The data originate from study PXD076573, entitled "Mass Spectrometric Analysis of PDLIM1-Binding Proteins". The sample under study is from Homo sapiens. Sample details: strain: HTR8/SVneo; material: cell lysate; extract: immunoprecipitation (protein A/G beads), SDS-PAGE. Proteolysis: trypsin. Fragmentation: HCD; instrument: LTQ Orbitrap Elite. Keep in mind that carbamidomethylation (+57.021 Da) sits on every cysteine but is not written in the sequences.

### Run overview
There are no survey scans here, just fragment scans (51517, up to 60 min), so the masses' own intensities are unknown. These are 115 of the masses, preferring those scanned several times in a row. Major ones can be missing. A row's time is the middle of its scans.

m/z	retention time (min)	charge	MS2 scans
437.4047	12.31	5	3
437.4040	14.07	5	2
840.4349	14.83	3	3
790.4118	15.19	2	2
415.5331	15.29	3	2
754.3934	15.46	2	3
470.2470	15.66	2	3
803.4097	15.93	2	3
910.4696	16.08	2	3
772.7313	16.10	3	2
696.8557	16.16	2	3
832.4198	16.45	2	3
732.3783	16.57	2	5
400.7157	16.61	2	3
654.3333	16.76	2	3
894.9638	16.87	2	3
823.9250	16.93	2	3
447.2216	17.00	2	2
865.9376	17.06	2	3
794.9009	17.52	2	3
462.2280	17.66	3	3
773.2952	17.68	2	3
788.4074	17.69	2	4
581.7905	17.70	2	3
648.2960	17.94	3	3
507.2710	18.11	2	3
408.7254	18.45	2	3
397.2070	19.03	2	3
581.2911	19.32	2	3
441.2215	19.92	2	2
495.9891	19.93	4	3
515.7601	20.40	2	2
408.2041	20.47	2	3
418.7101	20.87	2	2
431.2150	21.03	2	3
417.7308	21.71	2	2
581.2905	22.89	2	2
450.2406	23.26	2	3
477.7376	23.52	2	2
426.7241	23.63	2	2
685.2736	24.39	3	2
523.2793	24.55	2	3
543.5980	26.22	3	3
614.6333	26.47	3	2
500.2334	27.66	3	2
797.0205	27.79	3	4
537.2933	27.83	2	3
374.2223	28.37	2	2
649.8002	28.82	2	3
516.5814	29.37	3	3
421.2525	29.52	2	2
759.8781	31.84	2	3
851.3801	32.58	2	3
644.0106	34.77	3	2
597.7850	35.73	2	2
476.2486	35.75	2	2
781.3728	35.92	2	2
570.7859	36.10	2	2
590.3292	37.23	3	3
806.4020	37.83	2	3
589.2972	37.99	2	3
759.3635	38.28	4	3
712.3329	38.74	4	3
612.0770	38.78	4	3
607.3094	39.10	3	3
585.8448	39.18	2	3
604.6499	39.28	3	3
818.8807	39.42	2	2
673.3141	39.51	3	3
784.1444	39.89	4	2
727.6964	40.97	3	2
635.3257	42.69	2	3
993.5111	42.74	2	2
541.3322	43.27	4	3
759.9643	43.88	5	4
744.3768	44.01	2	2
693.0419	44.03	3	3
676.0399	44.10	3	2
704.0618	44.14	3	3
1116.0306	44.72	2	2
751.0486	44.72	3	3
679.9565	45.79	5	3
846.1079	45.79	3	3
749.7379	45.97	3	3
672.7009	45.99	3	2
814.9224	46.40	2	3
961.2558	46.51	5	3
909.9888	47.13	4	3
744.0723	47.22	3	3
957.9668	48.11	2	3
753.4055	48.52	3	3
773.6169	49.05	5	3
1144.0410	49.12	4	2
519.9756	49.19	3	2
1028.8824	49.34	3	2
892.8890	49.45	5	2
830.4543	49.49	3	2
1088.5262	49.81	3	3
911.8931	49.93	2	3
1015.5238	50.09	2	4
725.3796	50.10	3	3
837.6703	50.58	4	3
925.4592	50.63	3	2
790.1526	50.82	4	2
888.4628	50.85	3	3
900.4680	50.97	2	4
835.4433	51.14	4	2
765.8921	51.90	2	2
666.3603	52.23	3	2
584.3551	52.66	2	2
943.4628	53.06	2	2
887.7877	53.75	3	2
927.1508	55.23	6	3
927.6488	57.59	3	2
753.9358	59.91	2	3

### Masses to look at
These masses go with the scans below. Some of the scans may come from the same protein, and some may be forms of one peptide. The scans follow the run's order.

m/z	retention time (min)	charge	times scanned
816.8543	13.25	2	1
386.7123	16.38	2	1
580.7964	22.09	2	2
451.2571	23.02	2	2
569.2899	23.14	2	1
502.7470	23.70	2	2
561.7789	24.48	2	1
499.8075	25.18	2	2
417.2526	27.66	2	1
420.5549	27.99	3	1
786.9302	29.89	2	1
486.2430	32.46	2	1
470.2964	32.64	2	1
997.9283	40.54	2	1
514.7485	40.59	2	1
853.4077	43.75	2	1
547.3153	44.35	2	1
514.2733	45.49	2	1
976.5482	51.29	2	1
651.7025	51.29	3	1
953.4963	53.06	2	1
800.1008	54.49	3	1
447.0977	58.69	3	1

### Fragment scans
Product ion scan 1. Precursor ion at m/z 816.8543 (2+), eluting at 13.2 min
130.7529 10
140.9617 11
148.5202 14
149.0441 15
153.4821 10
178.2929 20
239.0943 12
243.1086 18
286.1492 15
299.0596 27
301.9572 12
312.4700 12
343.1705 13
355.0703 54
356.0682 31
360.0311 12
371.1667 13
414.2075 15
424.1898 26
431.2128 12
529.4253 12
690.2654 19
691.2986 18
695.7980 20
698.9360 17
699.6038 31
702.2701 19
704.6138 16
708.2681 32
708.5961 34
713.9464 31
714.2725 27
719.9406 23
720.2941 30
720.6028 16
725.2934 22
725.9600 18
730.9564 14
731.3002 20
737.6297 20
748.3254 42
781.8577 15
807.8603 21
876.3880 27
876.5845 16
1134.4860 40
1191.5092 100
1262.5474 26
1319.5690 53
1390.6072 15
Peaks accounted for: 748.3254 (y_10) | 876.3880 (y_12 +GA) | 1134.4860 (y_16) | 1191.5092 (y_17 +G) | 1262.5474 (y_18 +A) | 1319.5690 (y_19 +G) | 1390.6072 (y_20 +A) | 695.7980 (y_20++) | 243.1086 (b_4) | 371.1667 (b_6 +AG) | 731.3002 (y_10-NH3) | 424.1898 (b_7-H2O) | 343.1705 (a_6) | 807.8603 (p-H2O++)
Candidate peptides:
1. GGGAAGAGGGGSGAGGGSGGSGGR | 90%

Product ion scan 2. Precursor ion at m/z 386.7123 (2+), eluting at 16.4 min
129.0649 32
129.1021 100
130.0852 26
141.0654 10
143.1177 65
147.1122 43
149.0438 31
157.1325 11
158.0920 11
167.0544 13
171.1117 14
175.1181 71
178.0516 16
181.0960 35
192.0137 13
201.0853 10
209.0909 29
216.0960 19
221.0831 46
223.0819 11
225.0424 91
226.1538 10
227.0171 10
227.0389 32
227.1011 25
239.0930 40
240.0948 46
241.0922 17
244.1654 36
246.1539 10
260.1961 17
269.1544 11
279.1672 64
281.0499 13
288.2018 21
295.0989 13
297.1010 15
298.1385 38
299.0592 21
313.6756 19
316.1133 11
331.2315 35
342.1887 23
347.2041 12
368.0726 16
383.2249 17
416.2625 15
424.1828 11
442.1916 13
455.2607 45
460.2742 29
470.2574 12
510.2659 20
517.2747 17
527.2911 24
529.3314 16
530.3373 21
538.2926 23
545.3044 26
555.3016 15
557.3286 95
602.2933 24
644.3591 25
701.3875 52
Peaks accounted for: 147.1122 (y_1 +K) | 331.2315 (y_3 +LA) | 460.2742 (y_4 +E) | 557.3286 (y_5 +P) | 279.1672 (y_5++) | 644.3591 (y_6 +S) | 129.0649 (b_2 +GA) | 216.0960 (b_3 +S) | 442.1916 (b_5 +PE) | 129.1021 (y_1-H2O) | 130.0852 (y_1-NH3) | 313.6756 (y_6-H2O++) | 424.1828 (b_5-H2O)
Candidate peptides:
1. GASPELAK | 95%

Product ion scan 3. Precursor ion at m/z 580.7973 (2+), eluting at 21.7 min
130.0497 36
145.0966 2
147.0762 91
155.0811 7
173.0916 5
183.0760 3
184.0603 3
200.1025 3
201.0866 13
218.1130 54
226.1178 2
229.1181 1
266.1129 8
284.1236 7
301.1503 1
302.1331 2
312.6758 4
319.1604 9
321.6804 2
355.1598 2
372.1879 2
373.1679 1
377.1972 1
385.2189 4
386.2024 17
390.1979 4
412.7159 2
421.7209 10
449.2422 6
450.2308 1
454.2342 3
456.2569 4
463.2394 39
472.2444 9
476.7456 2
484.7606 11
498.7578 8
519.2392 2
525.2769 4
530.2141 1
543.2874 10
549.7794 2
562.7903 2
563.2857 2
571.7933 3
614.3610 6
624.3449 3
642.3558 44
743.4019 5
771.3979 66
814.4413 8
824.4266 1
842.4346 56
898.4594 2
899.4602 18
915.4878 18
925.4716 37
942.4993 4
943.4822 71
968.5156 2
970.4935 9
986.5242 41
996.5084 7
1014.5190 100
Peaks accounted for: none made
Candidate peptides: none found

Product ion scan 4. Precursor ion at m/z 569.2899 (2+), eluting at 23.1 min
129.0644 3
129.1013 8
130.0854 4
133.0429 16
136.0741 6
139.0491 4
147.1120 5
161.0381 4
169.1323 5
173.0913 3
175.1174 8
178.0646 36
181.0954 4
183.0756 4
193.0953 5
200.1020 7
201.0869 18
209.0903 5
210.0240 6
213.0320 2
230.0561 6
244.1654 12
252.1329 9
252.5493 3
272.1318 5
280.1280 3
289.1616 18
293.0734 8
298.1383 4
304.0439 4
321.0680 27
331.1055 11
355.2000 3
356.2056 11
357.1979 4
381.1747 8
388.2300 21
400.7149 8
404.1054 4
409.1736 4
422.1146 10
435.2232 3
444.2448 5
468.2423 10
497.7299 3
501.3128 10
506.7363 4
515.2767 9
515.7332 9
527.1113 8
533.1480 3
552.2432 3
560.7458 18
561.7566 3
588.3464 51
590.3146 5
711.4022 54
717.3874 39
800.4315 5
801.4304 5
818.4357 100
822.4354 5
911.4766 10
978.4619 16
Peaks accounted for: 147.1120 (y_1 +K) | 244.1654 (y_2 +P) | 444.2448 (y_4 +AE) | 515.2767 (y_5 +A) | 711.4022 (y_7 +PV) | 356.2056 (y_7++) | 911.4766 (y_9 +AE) | 298.1383 (b_3 +EPA) | 129.1013 (y_1-H2O) | 130.0854 (y_1-NH3) | 355.2000 (y_3-H2O) | 822.4354 (y_8-H2O) | 209.0903 (b_2-H2O) | 280.1280 (b_3-H2O) | 409.1736 (b_4-H2O)
Candidate peptides:
1. EPAEPVAAEPK | 90%
Likely co-fragmented peptide: CCTESLVNR, 2+, precursor 569.75. Ions: 175.1174 (y_1) | 289.1616 (y_2) | 321.0680 (b_2) | 388.2300 (y_3) | 422.1146 (b_3) | 501.3128 (y_4) | 588.3464 (y_5) | 717.3874 (y_6) | 818.4357 (y_7) | 978.4619 (y_8)

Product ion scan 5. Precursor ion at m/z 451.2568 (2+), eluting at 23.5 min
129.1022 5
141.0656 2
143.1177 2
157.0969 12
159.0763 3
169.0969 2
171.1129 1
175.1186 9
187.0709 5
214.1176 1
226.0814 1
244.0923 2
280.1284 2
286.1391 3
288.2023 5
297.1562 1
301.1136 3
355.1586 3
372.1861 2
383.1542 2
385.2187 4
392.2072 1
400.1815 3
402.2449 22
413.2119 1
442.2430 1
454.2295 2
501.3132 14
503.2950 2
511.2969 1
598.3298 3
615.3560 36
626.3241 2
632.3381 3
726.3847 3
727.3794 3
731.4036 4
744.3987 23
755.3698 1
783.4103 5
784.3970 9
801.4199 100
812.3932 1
Peaks accounted for: 175.1186 (y_1 +R) | 288.2023 (y_2 +L) | 402.2449 (y_3 +N) | 503.2950 (y_4 +T) | 731.4036 (y_6 +DL) | 171.1129 (b_2 +GL) | 286.1391 (b_3 +D) | 385.2187 (y_3-NH3) | 143.1177 (a_2)
Candidate peptides:
1. GLDLTNLR | 99%

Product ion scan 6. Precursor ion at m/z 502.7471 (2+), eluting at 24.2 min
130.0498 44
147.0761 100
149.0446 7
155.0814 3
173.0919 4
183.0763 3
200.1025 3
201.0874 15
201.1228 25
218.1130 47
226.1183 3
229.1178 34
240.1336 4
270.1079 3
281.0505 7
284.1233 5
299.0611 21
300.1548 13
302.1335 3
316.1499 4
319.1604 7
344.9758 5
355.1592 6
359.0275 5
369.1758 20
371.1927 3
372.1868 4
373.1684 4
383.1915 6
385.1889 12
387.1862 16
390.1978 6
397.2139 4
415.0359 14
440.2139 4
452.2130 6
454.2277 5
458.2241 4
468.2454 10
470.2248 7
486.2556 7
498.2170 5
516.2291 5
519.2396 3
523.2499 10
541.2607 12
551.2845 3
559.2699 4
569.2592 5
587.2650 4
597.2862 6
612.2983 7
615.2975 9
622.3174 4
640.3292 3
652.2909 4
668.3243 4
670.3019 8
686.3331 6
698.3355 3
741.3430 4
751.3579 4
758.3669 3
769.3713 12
Peaks accounted for: 390.1978 (y_3 +ENK) | 519.2396 (y_4 +E) | 387.1862 (b_3 +KEE) | 486.2556 (b_4 +V) | 615.2975 (b_5 +E) | 372.1868 (y_3-H2O) | 373.1684 (y_3-NH3) | 240.1336 (b_2-H2O) | 369.1758 (b_3-H2O) | 468.2454 (b_4-H2O) | 597.2862 (b_5-H2O)
Candidate peptides:
1. KEEVEENK | 80%
2. EKEVEENK | 5%

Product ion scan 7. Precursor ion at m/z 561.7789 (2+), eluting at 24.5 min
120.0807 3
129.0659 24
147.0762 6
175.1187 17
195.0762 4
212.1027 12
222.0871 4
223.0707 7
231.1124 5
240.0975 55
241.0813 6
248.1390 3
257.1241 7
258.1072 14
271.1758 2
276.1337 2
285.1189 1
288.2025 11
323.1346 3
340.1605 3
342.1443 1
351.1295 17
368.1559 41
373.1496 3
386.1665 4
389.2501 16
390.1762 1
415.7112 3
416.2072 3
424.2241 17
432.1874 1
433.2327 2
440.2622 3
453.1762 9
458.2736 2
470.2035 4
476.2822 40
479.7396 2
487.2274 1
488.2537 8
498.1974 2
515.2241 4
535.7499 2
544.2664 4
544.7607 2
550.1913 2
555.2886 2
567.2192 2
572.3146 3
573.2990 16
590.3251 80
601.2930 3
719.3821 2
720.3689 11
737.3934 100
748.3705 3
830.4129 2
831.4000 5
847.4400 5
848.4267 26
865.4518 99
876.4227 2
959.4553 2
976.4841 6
Peaks accounted for: 175.1187 (y_1 +R) | 288.2025 (y_2 +I) | 389.2501 (y_3 +T) | 476.2822 (y_4 +S) | 590.3251 (y_5 +N) | 737.3934 (y_6 +F) | 865.4518 (y_7 +Q) | 433.2327 (y_7++) | 258.1072 (b_2 +EQ) | 386.1665 (b_3 +Q) | 271.1758 (y_2-NH3) | 458.2736 (y_4-H2O) | 572.3146 (y_5-H2O) | 573.2990 (y_5-NH3) | 719.3821 (y_6-H2O) | 720.3689 (y_6-NH3) | 847.4400 (y_7-H2O) | 848.4267 (y_7-NH3) | 424.2241 (y_7-H2O++) | 976.4841 (y_8-NH3) | 488.2537 (y_8-H2O++) | 240.0975 (b_2-H2O) | 241.0813 (b_2-NH3) | 368.1559 (b_3-H2O) | 515.2241 (b_4-H2O) | 248.1390 (QF-CO internal) | 257.1241 (QQ internal) | 276.1337 (QF internal) | 390.1762 (QFN internal) | 120.0807 (imm. F)
Candidate peptides:
1. EQQFNSTIR | 99%

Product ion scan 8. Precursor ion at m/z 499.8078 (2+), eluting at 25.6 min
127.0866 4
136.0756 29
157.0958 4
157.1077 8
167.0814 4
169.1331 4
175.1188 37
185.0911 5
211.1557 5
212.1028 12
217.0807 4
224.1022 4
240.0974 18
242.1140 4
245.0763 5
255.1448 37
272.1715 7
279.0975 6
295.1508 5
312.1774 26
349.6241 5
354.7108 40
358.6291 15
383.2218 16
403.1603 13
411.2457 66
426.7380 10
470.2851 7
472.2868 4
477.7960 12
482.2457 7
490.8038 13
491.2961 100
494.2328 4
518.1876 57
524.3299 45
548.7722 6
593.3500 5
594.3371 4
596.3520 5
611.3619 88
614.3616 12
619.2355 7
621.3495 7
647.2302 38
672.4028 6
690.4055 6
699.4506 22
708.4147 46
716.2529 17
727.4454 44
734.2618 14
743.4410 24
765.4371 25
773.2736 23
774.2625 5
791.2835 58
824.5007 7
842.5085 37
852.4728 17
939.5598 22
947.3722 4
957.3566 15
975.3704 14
Peaks accounted for: 175.1188 (y_1 +R) | 272.1715 (y_2 +P) | 672.4028 (y_6) | 743.4410 (y_7 +A) | 614.3616 (b_6) | 727.4454 (b_7 +L) | 824.5007 (b_8 +P) | 157.1077 (y_1-H2O) | 255.1448 (y_2-NH3) | 596.3520 (b_6-H2O) | 699.4506 (a_7) | 490.8038 (p-H2O++) | 491.2961 (p-NH3++)
Candidate peptides:
1. VRATSVLPR | 90%
2. RVATSVLPR | 5%

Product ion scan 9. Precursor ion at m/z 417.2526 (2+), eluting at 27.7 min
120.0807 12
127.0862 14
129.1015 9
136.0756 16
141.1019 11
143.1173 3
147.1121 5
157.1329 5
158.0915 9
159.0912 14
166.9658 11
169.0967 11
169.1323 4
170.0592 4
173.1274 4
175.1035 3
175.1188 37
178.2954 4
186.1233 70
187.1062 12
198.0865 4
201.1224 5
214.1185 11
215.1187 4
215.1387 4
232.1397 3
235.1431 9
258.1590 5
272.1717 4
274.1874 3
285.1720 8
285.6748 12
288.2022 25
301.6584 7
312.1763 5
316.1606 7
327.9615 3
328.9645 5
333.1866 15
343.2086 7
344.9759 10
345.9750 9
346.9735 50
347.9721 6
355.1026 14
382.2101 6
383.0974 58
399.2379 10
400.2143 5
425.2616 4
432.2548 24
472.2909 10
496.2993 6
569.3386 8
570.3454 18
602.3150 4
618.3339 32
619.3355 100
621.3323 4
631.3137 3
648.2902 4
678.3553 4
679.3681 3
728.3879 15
Peaks accounted for: 175.1188 (y_1 +R) | 288.2022 (y_2 +I) | 186.1233 (b_2 +KG) | 333.1866 (b_3 +F) | 432.2548 (b_4 +V) | 158.0915 (y_1-NH3) | 169.0967 (b_2-NH3) | 316.1606 (b_3-NH3) | 120.0807 (imm. F)
Candidate peptides:
1. KGFVNIR | 90%

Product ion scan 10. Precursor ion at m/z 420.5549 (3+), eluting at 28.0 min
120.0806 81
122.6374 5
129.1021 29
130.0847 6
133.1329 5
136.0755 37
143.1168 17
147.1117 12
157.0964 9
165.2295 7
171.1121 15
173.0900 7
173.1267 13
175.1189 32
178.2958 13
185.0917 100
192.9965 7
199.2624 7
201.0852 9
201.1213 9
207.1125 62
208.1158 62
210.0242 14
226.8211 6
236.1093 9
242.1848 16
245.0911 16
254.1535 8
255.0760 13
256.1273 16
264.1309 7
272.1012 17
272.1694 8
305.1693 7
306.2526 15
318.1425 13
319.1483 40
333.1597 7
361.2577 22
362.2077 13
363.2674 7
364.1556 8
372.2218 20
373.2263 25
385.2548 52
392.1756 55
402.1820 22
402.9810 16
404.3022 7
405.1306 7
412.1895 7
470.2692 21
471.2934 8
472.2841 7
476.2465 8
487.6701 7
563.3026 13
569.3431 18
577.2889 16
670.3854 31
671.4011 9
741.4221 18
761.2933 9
Peaks accounted for: none made
Candidate peptides: unidentified

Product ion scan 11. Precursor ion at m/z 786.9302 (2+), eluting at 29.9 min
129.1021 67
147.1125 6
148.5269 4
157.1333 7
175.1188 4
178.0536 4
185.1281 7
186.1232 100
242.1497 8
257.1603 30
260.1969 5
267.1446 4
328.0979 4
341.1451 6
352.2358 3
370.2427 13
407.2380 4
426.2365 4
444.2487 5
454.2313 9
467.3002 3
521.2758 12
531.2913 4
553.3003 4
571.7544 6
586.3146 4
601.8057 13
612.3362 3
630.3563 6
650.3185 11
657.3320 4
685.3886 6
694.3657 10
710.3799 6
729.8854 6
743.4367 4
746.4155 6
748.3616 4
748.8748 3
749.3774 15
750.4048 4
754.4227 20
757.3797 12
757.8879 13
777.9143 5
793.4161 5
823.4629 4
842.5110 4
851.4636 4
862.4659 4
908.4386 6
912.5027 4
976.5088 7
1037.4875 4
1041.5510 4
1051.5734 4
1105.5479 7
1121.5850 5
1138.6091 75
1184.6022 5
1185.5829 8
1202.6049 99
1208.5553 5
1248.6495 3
Peaks accounted for: none made
Candidate peptides: no peptide assigned

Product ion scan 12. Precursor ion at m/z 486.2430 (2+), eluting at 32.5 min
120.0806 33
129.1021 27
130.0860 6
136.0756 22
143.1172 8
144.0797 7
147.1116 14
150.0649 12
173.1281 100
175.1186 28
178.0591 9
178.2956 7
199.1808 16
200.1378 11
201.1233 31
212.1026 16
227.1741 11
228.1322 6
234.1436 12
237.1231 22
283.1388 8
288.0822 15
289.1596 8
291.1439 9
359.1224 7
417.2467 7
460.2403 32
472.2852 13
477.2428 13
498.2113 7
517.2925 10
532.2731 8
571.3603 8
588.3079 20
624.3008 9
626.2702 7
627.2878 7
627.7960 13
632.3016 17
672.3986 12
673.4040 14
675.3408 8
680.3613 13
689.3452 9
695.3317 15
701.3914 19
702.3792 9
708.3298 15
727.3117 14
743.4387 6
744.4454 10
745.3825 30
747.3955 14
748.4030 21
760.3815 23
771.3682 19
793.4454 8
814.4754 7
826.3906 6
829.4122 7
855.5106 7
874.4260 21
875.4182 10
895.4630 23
Peaks accounted for: 147.1116 (y_1 +K) | 624.3008 (y_5) | 771.3682 (y_6 +F) | 201.1233 (b_2 +SL) | 129.1021 (y_1-H2O) | 130.0860 (y_1-NH3) | 477.2428 (y_4-H2O) | 173.1281 (a_2) | 120.0806 (imm. F) | 136.0756 (imm. Y)
Candidate peptides:
1. SLFEQYGK | 70%

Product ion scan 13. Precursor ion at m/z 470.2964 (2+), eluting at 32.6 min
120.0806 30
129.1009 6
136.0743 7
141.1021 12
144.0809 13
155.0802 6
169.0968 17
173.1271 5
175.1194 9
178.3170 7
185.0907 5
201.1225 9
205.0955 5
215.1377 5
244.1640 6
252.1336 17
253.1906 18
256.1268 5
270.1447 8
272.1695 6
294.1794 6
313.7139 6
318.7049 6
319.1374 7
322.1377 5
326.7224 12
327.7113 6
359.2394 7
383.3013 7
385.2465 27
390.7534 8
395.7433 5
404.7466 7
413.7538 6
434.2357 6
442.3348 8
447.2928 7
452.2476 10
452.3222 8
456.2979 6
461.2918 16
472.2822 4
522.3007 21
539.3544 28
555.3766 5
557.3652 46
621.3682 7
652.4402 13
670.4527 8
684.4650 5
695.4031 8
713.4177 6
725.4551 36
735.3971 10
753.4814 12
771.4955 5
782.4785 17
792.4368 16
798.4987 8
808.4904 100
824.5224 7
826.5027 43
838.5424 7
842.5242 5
Peaks accounted for: 244.1640 (y_2 +PK) | 725.4551 (y_7) | 826.5027 (y_8 +T) | 413.7538 (y_8++) | 215.1377 (b_2 +LT) | 385.2465 (b_4 +LG) | 129.1009 (y_1-H2O) | 808.4904 (y_8-H2O) | 404.7466 (y_8-H2O++) | 461.2918 (p-H2O++)
Candidate peptides:
1. LTLGLPTPK | 90%

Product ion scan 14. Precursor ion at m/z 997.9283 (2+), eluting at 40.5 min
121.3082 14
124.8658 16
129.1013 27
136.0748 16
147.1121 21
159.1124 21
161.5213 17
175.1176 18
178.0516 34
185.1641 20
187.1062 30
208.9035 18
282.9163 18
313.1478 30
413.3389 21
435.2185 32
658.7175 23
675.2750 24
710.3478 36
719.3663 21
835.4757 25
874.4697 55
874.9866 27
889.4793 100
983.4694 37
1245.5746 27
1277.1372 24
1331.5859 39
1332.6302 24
Peaks accounted for: 147.1121 (y_1 +K) | 435.2185 (y_4 +SNS) | 710.3478 (y_6 +FQ) | 983.4694 (y_8 +CL) | 1331.5859 (y_11 +SNF) | 187.1062 (b_2 +SV) | 129.1013 (y_1-H2O) | 159.1124 (a_2)
Candidate peptides:
1. SVTDCTSNFCLFQSNSK | 90%

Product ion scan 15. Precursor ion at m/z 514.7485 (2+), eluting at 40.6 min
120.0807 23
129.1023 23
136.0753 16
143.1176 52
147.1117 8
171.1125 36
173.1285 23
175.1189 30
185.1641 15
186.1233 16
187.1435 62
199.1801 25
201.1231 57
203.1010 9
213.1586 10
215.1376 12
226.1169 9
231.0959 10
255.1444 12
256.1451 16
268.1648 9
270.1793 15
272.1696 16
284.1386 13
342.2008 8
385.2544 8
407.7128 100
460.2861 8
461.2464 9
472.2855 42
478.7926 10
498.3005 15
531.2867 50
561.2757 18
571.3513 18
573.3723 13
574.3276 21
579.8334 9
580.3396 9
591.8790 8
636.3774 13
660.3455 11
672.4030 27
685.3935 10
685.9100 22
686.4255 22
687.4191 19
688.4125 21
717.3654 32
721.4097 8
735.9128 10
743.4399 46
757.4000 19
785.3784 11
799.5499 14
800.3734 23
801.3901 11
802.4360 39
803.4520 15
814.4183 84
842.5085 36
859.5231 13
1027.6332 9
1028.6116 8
Peaks accounted for: none made
Candidate peptides: not identified

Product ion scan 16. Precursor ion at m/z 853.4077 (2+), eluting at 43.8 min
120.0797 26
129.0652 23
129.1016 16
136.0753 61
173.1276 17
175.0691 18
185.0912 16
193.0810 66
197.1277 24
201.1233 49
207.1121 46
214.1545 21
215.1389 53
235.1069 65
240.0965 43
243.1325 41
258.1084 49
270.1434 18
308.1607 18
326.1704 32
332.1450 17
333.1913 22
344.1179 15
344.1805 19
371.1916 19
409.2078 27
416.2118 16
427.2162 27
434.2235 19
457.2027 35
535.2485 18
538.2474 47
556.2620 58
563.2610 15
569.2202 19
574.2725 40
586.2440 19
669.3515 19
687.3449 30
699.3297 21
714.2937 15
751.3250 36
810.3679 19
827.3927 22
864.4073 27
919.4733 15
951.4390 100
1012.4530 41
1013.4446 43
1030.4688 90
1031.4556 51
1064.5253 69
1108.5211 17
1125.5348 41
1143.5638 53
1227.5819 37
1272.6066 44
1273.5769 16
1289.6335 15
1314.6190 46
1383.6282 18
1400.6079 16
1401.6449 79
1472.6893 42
Peaks accounted for: 434.2235 (y_4) | 563.2610 (y_5 +E) | 215.1389 (b_2 +TL) | 1143.5638 (b_9) | 1272.6066 (b_10 +E) | 1401.6449 (b_11 +E) | 1472.6893 (b_12 +A) | 129.1016 (y_1-H2O) | 416.2118 (y_4-H2O) | 197.1277 (b_2-H2O) | 326.1704 (b_3-NH3) | 1125.5348 (b_9-H2O) | 1383.6282 (b_11-H2O)
Candidate peptides:
1. TLQQLRQDCEEASK | 85%

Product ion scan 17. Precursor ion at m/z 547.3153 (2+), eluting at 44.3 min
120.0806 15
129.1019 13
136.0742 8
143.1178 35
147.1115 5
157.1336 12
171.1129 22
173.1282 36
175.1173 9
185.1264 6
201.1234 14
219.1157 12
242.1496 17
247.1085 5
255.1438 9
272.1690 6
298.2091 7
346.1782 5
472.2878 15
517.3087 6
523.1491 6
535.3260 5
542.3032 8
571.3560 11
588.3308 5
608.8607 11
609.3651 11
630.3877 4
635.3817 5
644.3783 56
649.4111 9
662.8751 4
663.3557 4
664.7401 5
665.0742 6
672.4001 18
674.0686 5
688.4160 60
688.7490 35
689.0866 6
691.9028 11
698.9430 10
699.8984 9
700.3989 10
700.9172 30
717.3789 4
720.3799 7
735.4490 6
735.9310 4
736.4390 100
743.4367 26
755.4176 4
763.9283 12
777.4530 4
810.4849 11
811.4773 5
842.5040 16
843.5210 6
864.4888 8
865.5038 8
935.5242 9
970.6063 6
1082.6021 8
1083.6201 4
Peaks accounted for: none made
Candidate peptides: unidentified

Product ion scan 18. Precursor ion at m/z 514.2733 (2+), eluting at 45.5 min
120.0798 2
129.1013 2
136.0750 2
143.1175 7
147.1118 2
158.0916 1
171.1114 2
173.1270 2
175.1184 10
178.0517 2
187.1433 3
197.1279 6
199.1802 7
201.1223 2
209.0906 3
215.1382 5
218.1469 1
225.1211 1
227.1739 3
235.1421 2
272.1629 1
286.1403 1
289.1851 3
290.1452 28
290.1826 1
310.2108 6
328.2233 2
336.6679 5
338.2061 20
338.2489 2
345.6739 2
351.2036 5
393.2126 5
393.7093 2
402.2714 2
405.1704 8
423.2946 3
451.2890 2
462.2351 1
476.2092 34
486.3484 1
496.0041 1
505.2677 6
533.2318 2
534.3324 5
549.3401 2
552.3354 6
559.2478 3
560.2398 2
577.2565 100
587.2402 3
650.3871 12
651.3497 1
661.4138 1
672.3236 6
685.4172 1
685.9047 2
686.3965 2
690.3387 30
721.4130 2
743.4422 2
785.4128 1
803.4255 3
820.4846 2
Peaks accounted for: 175.1184 (y_1 +R) | 290.1452 (y_2 +D) | 405.1704 (y_3 +D) | 476.2092 (y_4 +A) | 577.2565 (y_5 +T) | 690.3387 (y_6 +L) | 345.6739 (y_6++) | 803.4255 (y_7 +L) | 225.1211 (b_2 +[-17.0265]-QL) | 338.2061 (b_3 +L) | 451.2890 (b_4 +L) | 552.3354 (b_5 +T) | 158.0916 (y_1-NH3) | 559.2478 (y_5-H2O) | 672.3236 (y_6-H2O) | 336.6679 (y_6-H2O++) | 785.4128 (y_7-H2O) | 393.2126 (y_7-H2O++) | 534.3324 (b_5-H2O) | 197.1279 (a_2) | 310.2108 (a_3) | 423.2946 (a_4) | 505.2677 (p-H2O++) | 187.1433 (LT-CO internal) | 199.1802 (LL-CO internal) | 215.1382 (LT internal) | 227.1739 (LL internal) | 328.2233 (LLT internal)
Candidate peptides:
1. [-17.0265]-QLLLTADDR | 99%

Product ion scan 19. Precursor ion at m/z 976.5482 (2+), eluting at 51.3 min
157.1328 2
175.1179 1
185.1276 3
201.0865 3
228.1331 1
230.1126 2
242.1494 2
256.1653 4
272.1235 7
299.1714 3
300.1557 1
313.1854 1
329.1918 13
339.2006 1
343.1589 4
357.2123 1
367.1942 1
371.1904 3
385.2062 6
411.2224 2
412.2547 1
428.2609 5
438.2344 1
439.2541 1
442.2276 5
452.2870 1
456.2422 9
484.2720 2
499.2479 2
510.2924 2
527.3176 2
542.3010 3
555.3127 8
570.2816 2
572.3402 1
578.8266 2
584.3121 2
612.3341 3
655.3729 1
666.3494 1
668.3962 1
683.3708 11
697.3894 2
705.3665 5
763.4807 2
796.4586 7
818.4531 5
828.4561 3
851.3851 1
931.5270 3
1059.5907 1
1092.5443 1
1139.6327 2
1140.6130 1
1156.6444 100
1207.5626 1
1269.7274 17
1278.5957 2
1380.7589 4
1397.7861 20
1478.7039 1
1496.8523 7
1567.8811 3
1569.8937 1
Peaks accounted for: 175.1179 (y_1 +R) | 931.5270 (y_8) | 1156.6444 (y_11 +APG) | 578.8266 (y_11++) | 1269.7274 (y_12 +L) | 1397.7861 (y_13 +Q) | 1496.8523 (y_14 +V) | 1380.7589 (y_13-NH3) | 157.1328 (LA-CO internal) | 185.1276 (LA internal) | 228.1331 (VQ internal) | 242.1494 (QL internal) | 313.1854 (QLA internal) | 339.2006 (LAPG internal) | 412.2547 (VQLA internal)
Candidate peptides:
1. MARPVQLAPGSLALVLCR | 60%
2. MARPVQLPAGSLALVLCR | 25%

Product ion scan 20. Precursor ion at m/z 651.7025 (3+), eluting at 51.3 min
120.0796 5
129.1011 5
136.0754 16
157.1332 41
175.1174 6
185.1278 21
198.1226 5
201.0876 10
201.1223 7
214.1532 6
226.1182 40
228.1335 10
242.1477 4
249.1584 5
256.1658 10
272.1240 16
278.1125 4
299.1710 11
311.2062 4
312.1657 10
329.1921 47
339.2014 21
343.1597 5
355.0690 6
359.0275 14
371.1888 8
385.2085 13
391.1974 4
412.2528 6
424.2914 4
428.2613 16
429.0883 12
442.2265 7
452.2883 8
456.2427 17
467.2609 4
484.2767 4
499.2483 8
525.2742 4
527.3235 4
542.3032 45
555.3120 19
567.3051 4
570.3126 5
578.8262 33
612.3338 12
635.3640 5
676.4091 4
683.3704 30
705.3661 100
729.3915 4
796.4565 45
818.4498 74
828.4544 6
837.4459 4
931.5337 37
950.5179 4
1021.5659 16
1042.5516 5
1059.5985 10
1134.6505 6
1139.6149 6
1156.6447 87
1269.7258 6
Peaks accounted for: none made
Candidate peptides: unassigned

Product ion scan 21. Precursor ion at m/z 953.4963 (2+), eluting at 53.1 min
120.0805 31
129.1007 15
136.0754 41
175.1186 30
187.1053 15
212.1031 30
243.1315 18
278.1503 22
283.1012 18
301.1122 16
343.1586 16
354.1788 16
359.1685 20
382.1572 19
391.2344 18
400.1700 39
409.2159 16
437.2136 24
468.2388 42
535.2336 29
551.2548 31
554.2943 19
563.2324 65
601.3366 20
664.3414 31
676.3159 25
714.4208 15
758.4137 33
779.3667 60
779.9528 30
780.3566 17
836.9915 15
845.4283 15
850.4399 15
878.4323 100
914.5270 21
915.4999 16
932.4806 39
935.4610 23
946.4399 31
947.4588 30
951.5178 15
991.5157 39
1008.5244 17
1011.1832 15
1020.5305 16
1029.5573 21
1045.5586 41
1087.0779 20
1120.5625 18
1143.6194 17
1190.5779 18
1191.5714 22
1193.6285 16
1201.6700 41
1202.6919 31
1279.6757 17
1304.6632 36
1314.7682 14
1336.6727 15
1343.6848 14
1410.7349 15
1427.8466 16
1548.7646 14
Peaks accounted for: none made
Candidate peptides: unassigned

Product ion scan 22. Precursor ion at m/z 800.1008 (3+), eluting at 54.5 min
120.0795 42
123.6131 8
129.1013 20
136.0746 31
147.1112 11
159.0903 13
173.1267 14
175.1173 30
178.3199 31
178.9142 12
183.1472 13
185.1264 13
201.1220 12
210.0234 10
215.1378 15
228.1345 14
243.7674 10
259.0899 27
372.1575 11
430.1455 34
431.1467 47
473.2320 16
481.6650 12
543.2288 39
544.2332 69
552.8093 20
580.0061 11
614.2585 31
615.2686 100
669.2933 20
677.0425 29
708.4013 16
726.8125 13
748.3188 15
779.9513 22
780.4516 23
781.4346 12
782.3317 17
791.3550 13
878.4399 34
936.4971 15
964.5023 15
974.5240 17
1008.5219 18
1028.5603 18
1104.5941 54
Peaks accounted for: none made
Candidate peptides: no reliable match

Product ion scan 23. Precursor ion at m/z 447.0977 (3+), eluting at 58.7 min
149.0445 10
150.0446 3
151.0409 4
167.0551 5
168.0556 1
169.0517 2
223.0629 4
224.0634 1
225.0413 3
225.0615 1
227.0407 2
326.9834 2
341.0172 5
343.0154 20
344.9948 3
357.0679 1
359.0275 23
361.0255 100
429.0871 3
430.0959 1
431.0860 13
Peaks accounted for: none made
Candidate peptides: unknown

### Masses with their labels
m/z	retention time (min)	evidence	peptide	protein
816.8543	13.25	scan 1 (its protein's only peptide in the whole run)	GGGAAGAGGGGSGAGGGSGGSGGR	KLHDC10 (rests on one peptide)
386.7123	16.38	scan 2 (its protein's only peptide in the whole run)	GASPELAK	AFAP1L1 (rests on one peptide)
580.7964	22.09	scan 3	unknown	-
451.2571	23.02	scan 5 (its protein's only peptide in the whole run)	GLDLTNLR	ESYT3 (rests on one peptide)
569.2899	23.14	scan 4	EPAEPVAAEPK	PDLIM4
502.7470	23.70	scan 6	KEEVEENK (uncertain)	BRD4, if the peptide is right
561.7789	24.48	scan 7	EQQFNSTIR	-
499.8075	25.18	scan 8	VRATSVLPR	SPATA7
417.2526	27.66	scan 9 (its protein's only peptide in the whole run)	KGFVNIR	DPYD (rests on one peptide)
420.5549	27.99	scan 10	unknown	-
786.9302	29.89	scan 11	unknown	-
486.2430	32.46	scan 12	SLFEQYGK (uncertain)	RBM4 (or a close relative), if the peptide is right
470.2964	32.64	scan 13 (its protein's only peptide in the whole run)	LTLGLPTPK	JHY (rests on one peptide)
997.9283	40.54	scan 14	SVTDCTSNFCLFQSNSK	TF of Bos taurus, a contaminant
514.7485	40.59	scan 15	unknown	-
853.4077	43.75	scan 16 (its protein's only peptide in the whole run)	TLQQLRQDCEEASK	CGN (rests on one peptide)
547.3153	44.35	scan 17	unknown	-
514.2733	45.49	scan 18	[-17.0265]-QLLLTADDR	ALDOA
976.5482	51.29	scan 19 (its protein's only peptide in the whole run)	MARPVQLAPGSLALVLCR (uncertain)	STOX1, if the peptide is right (rests on one peptide)
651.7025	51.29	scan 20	unknown	-
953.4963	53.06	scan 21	unknown	-
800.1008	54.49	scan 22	unknown	-
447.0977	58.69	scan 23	unknown	-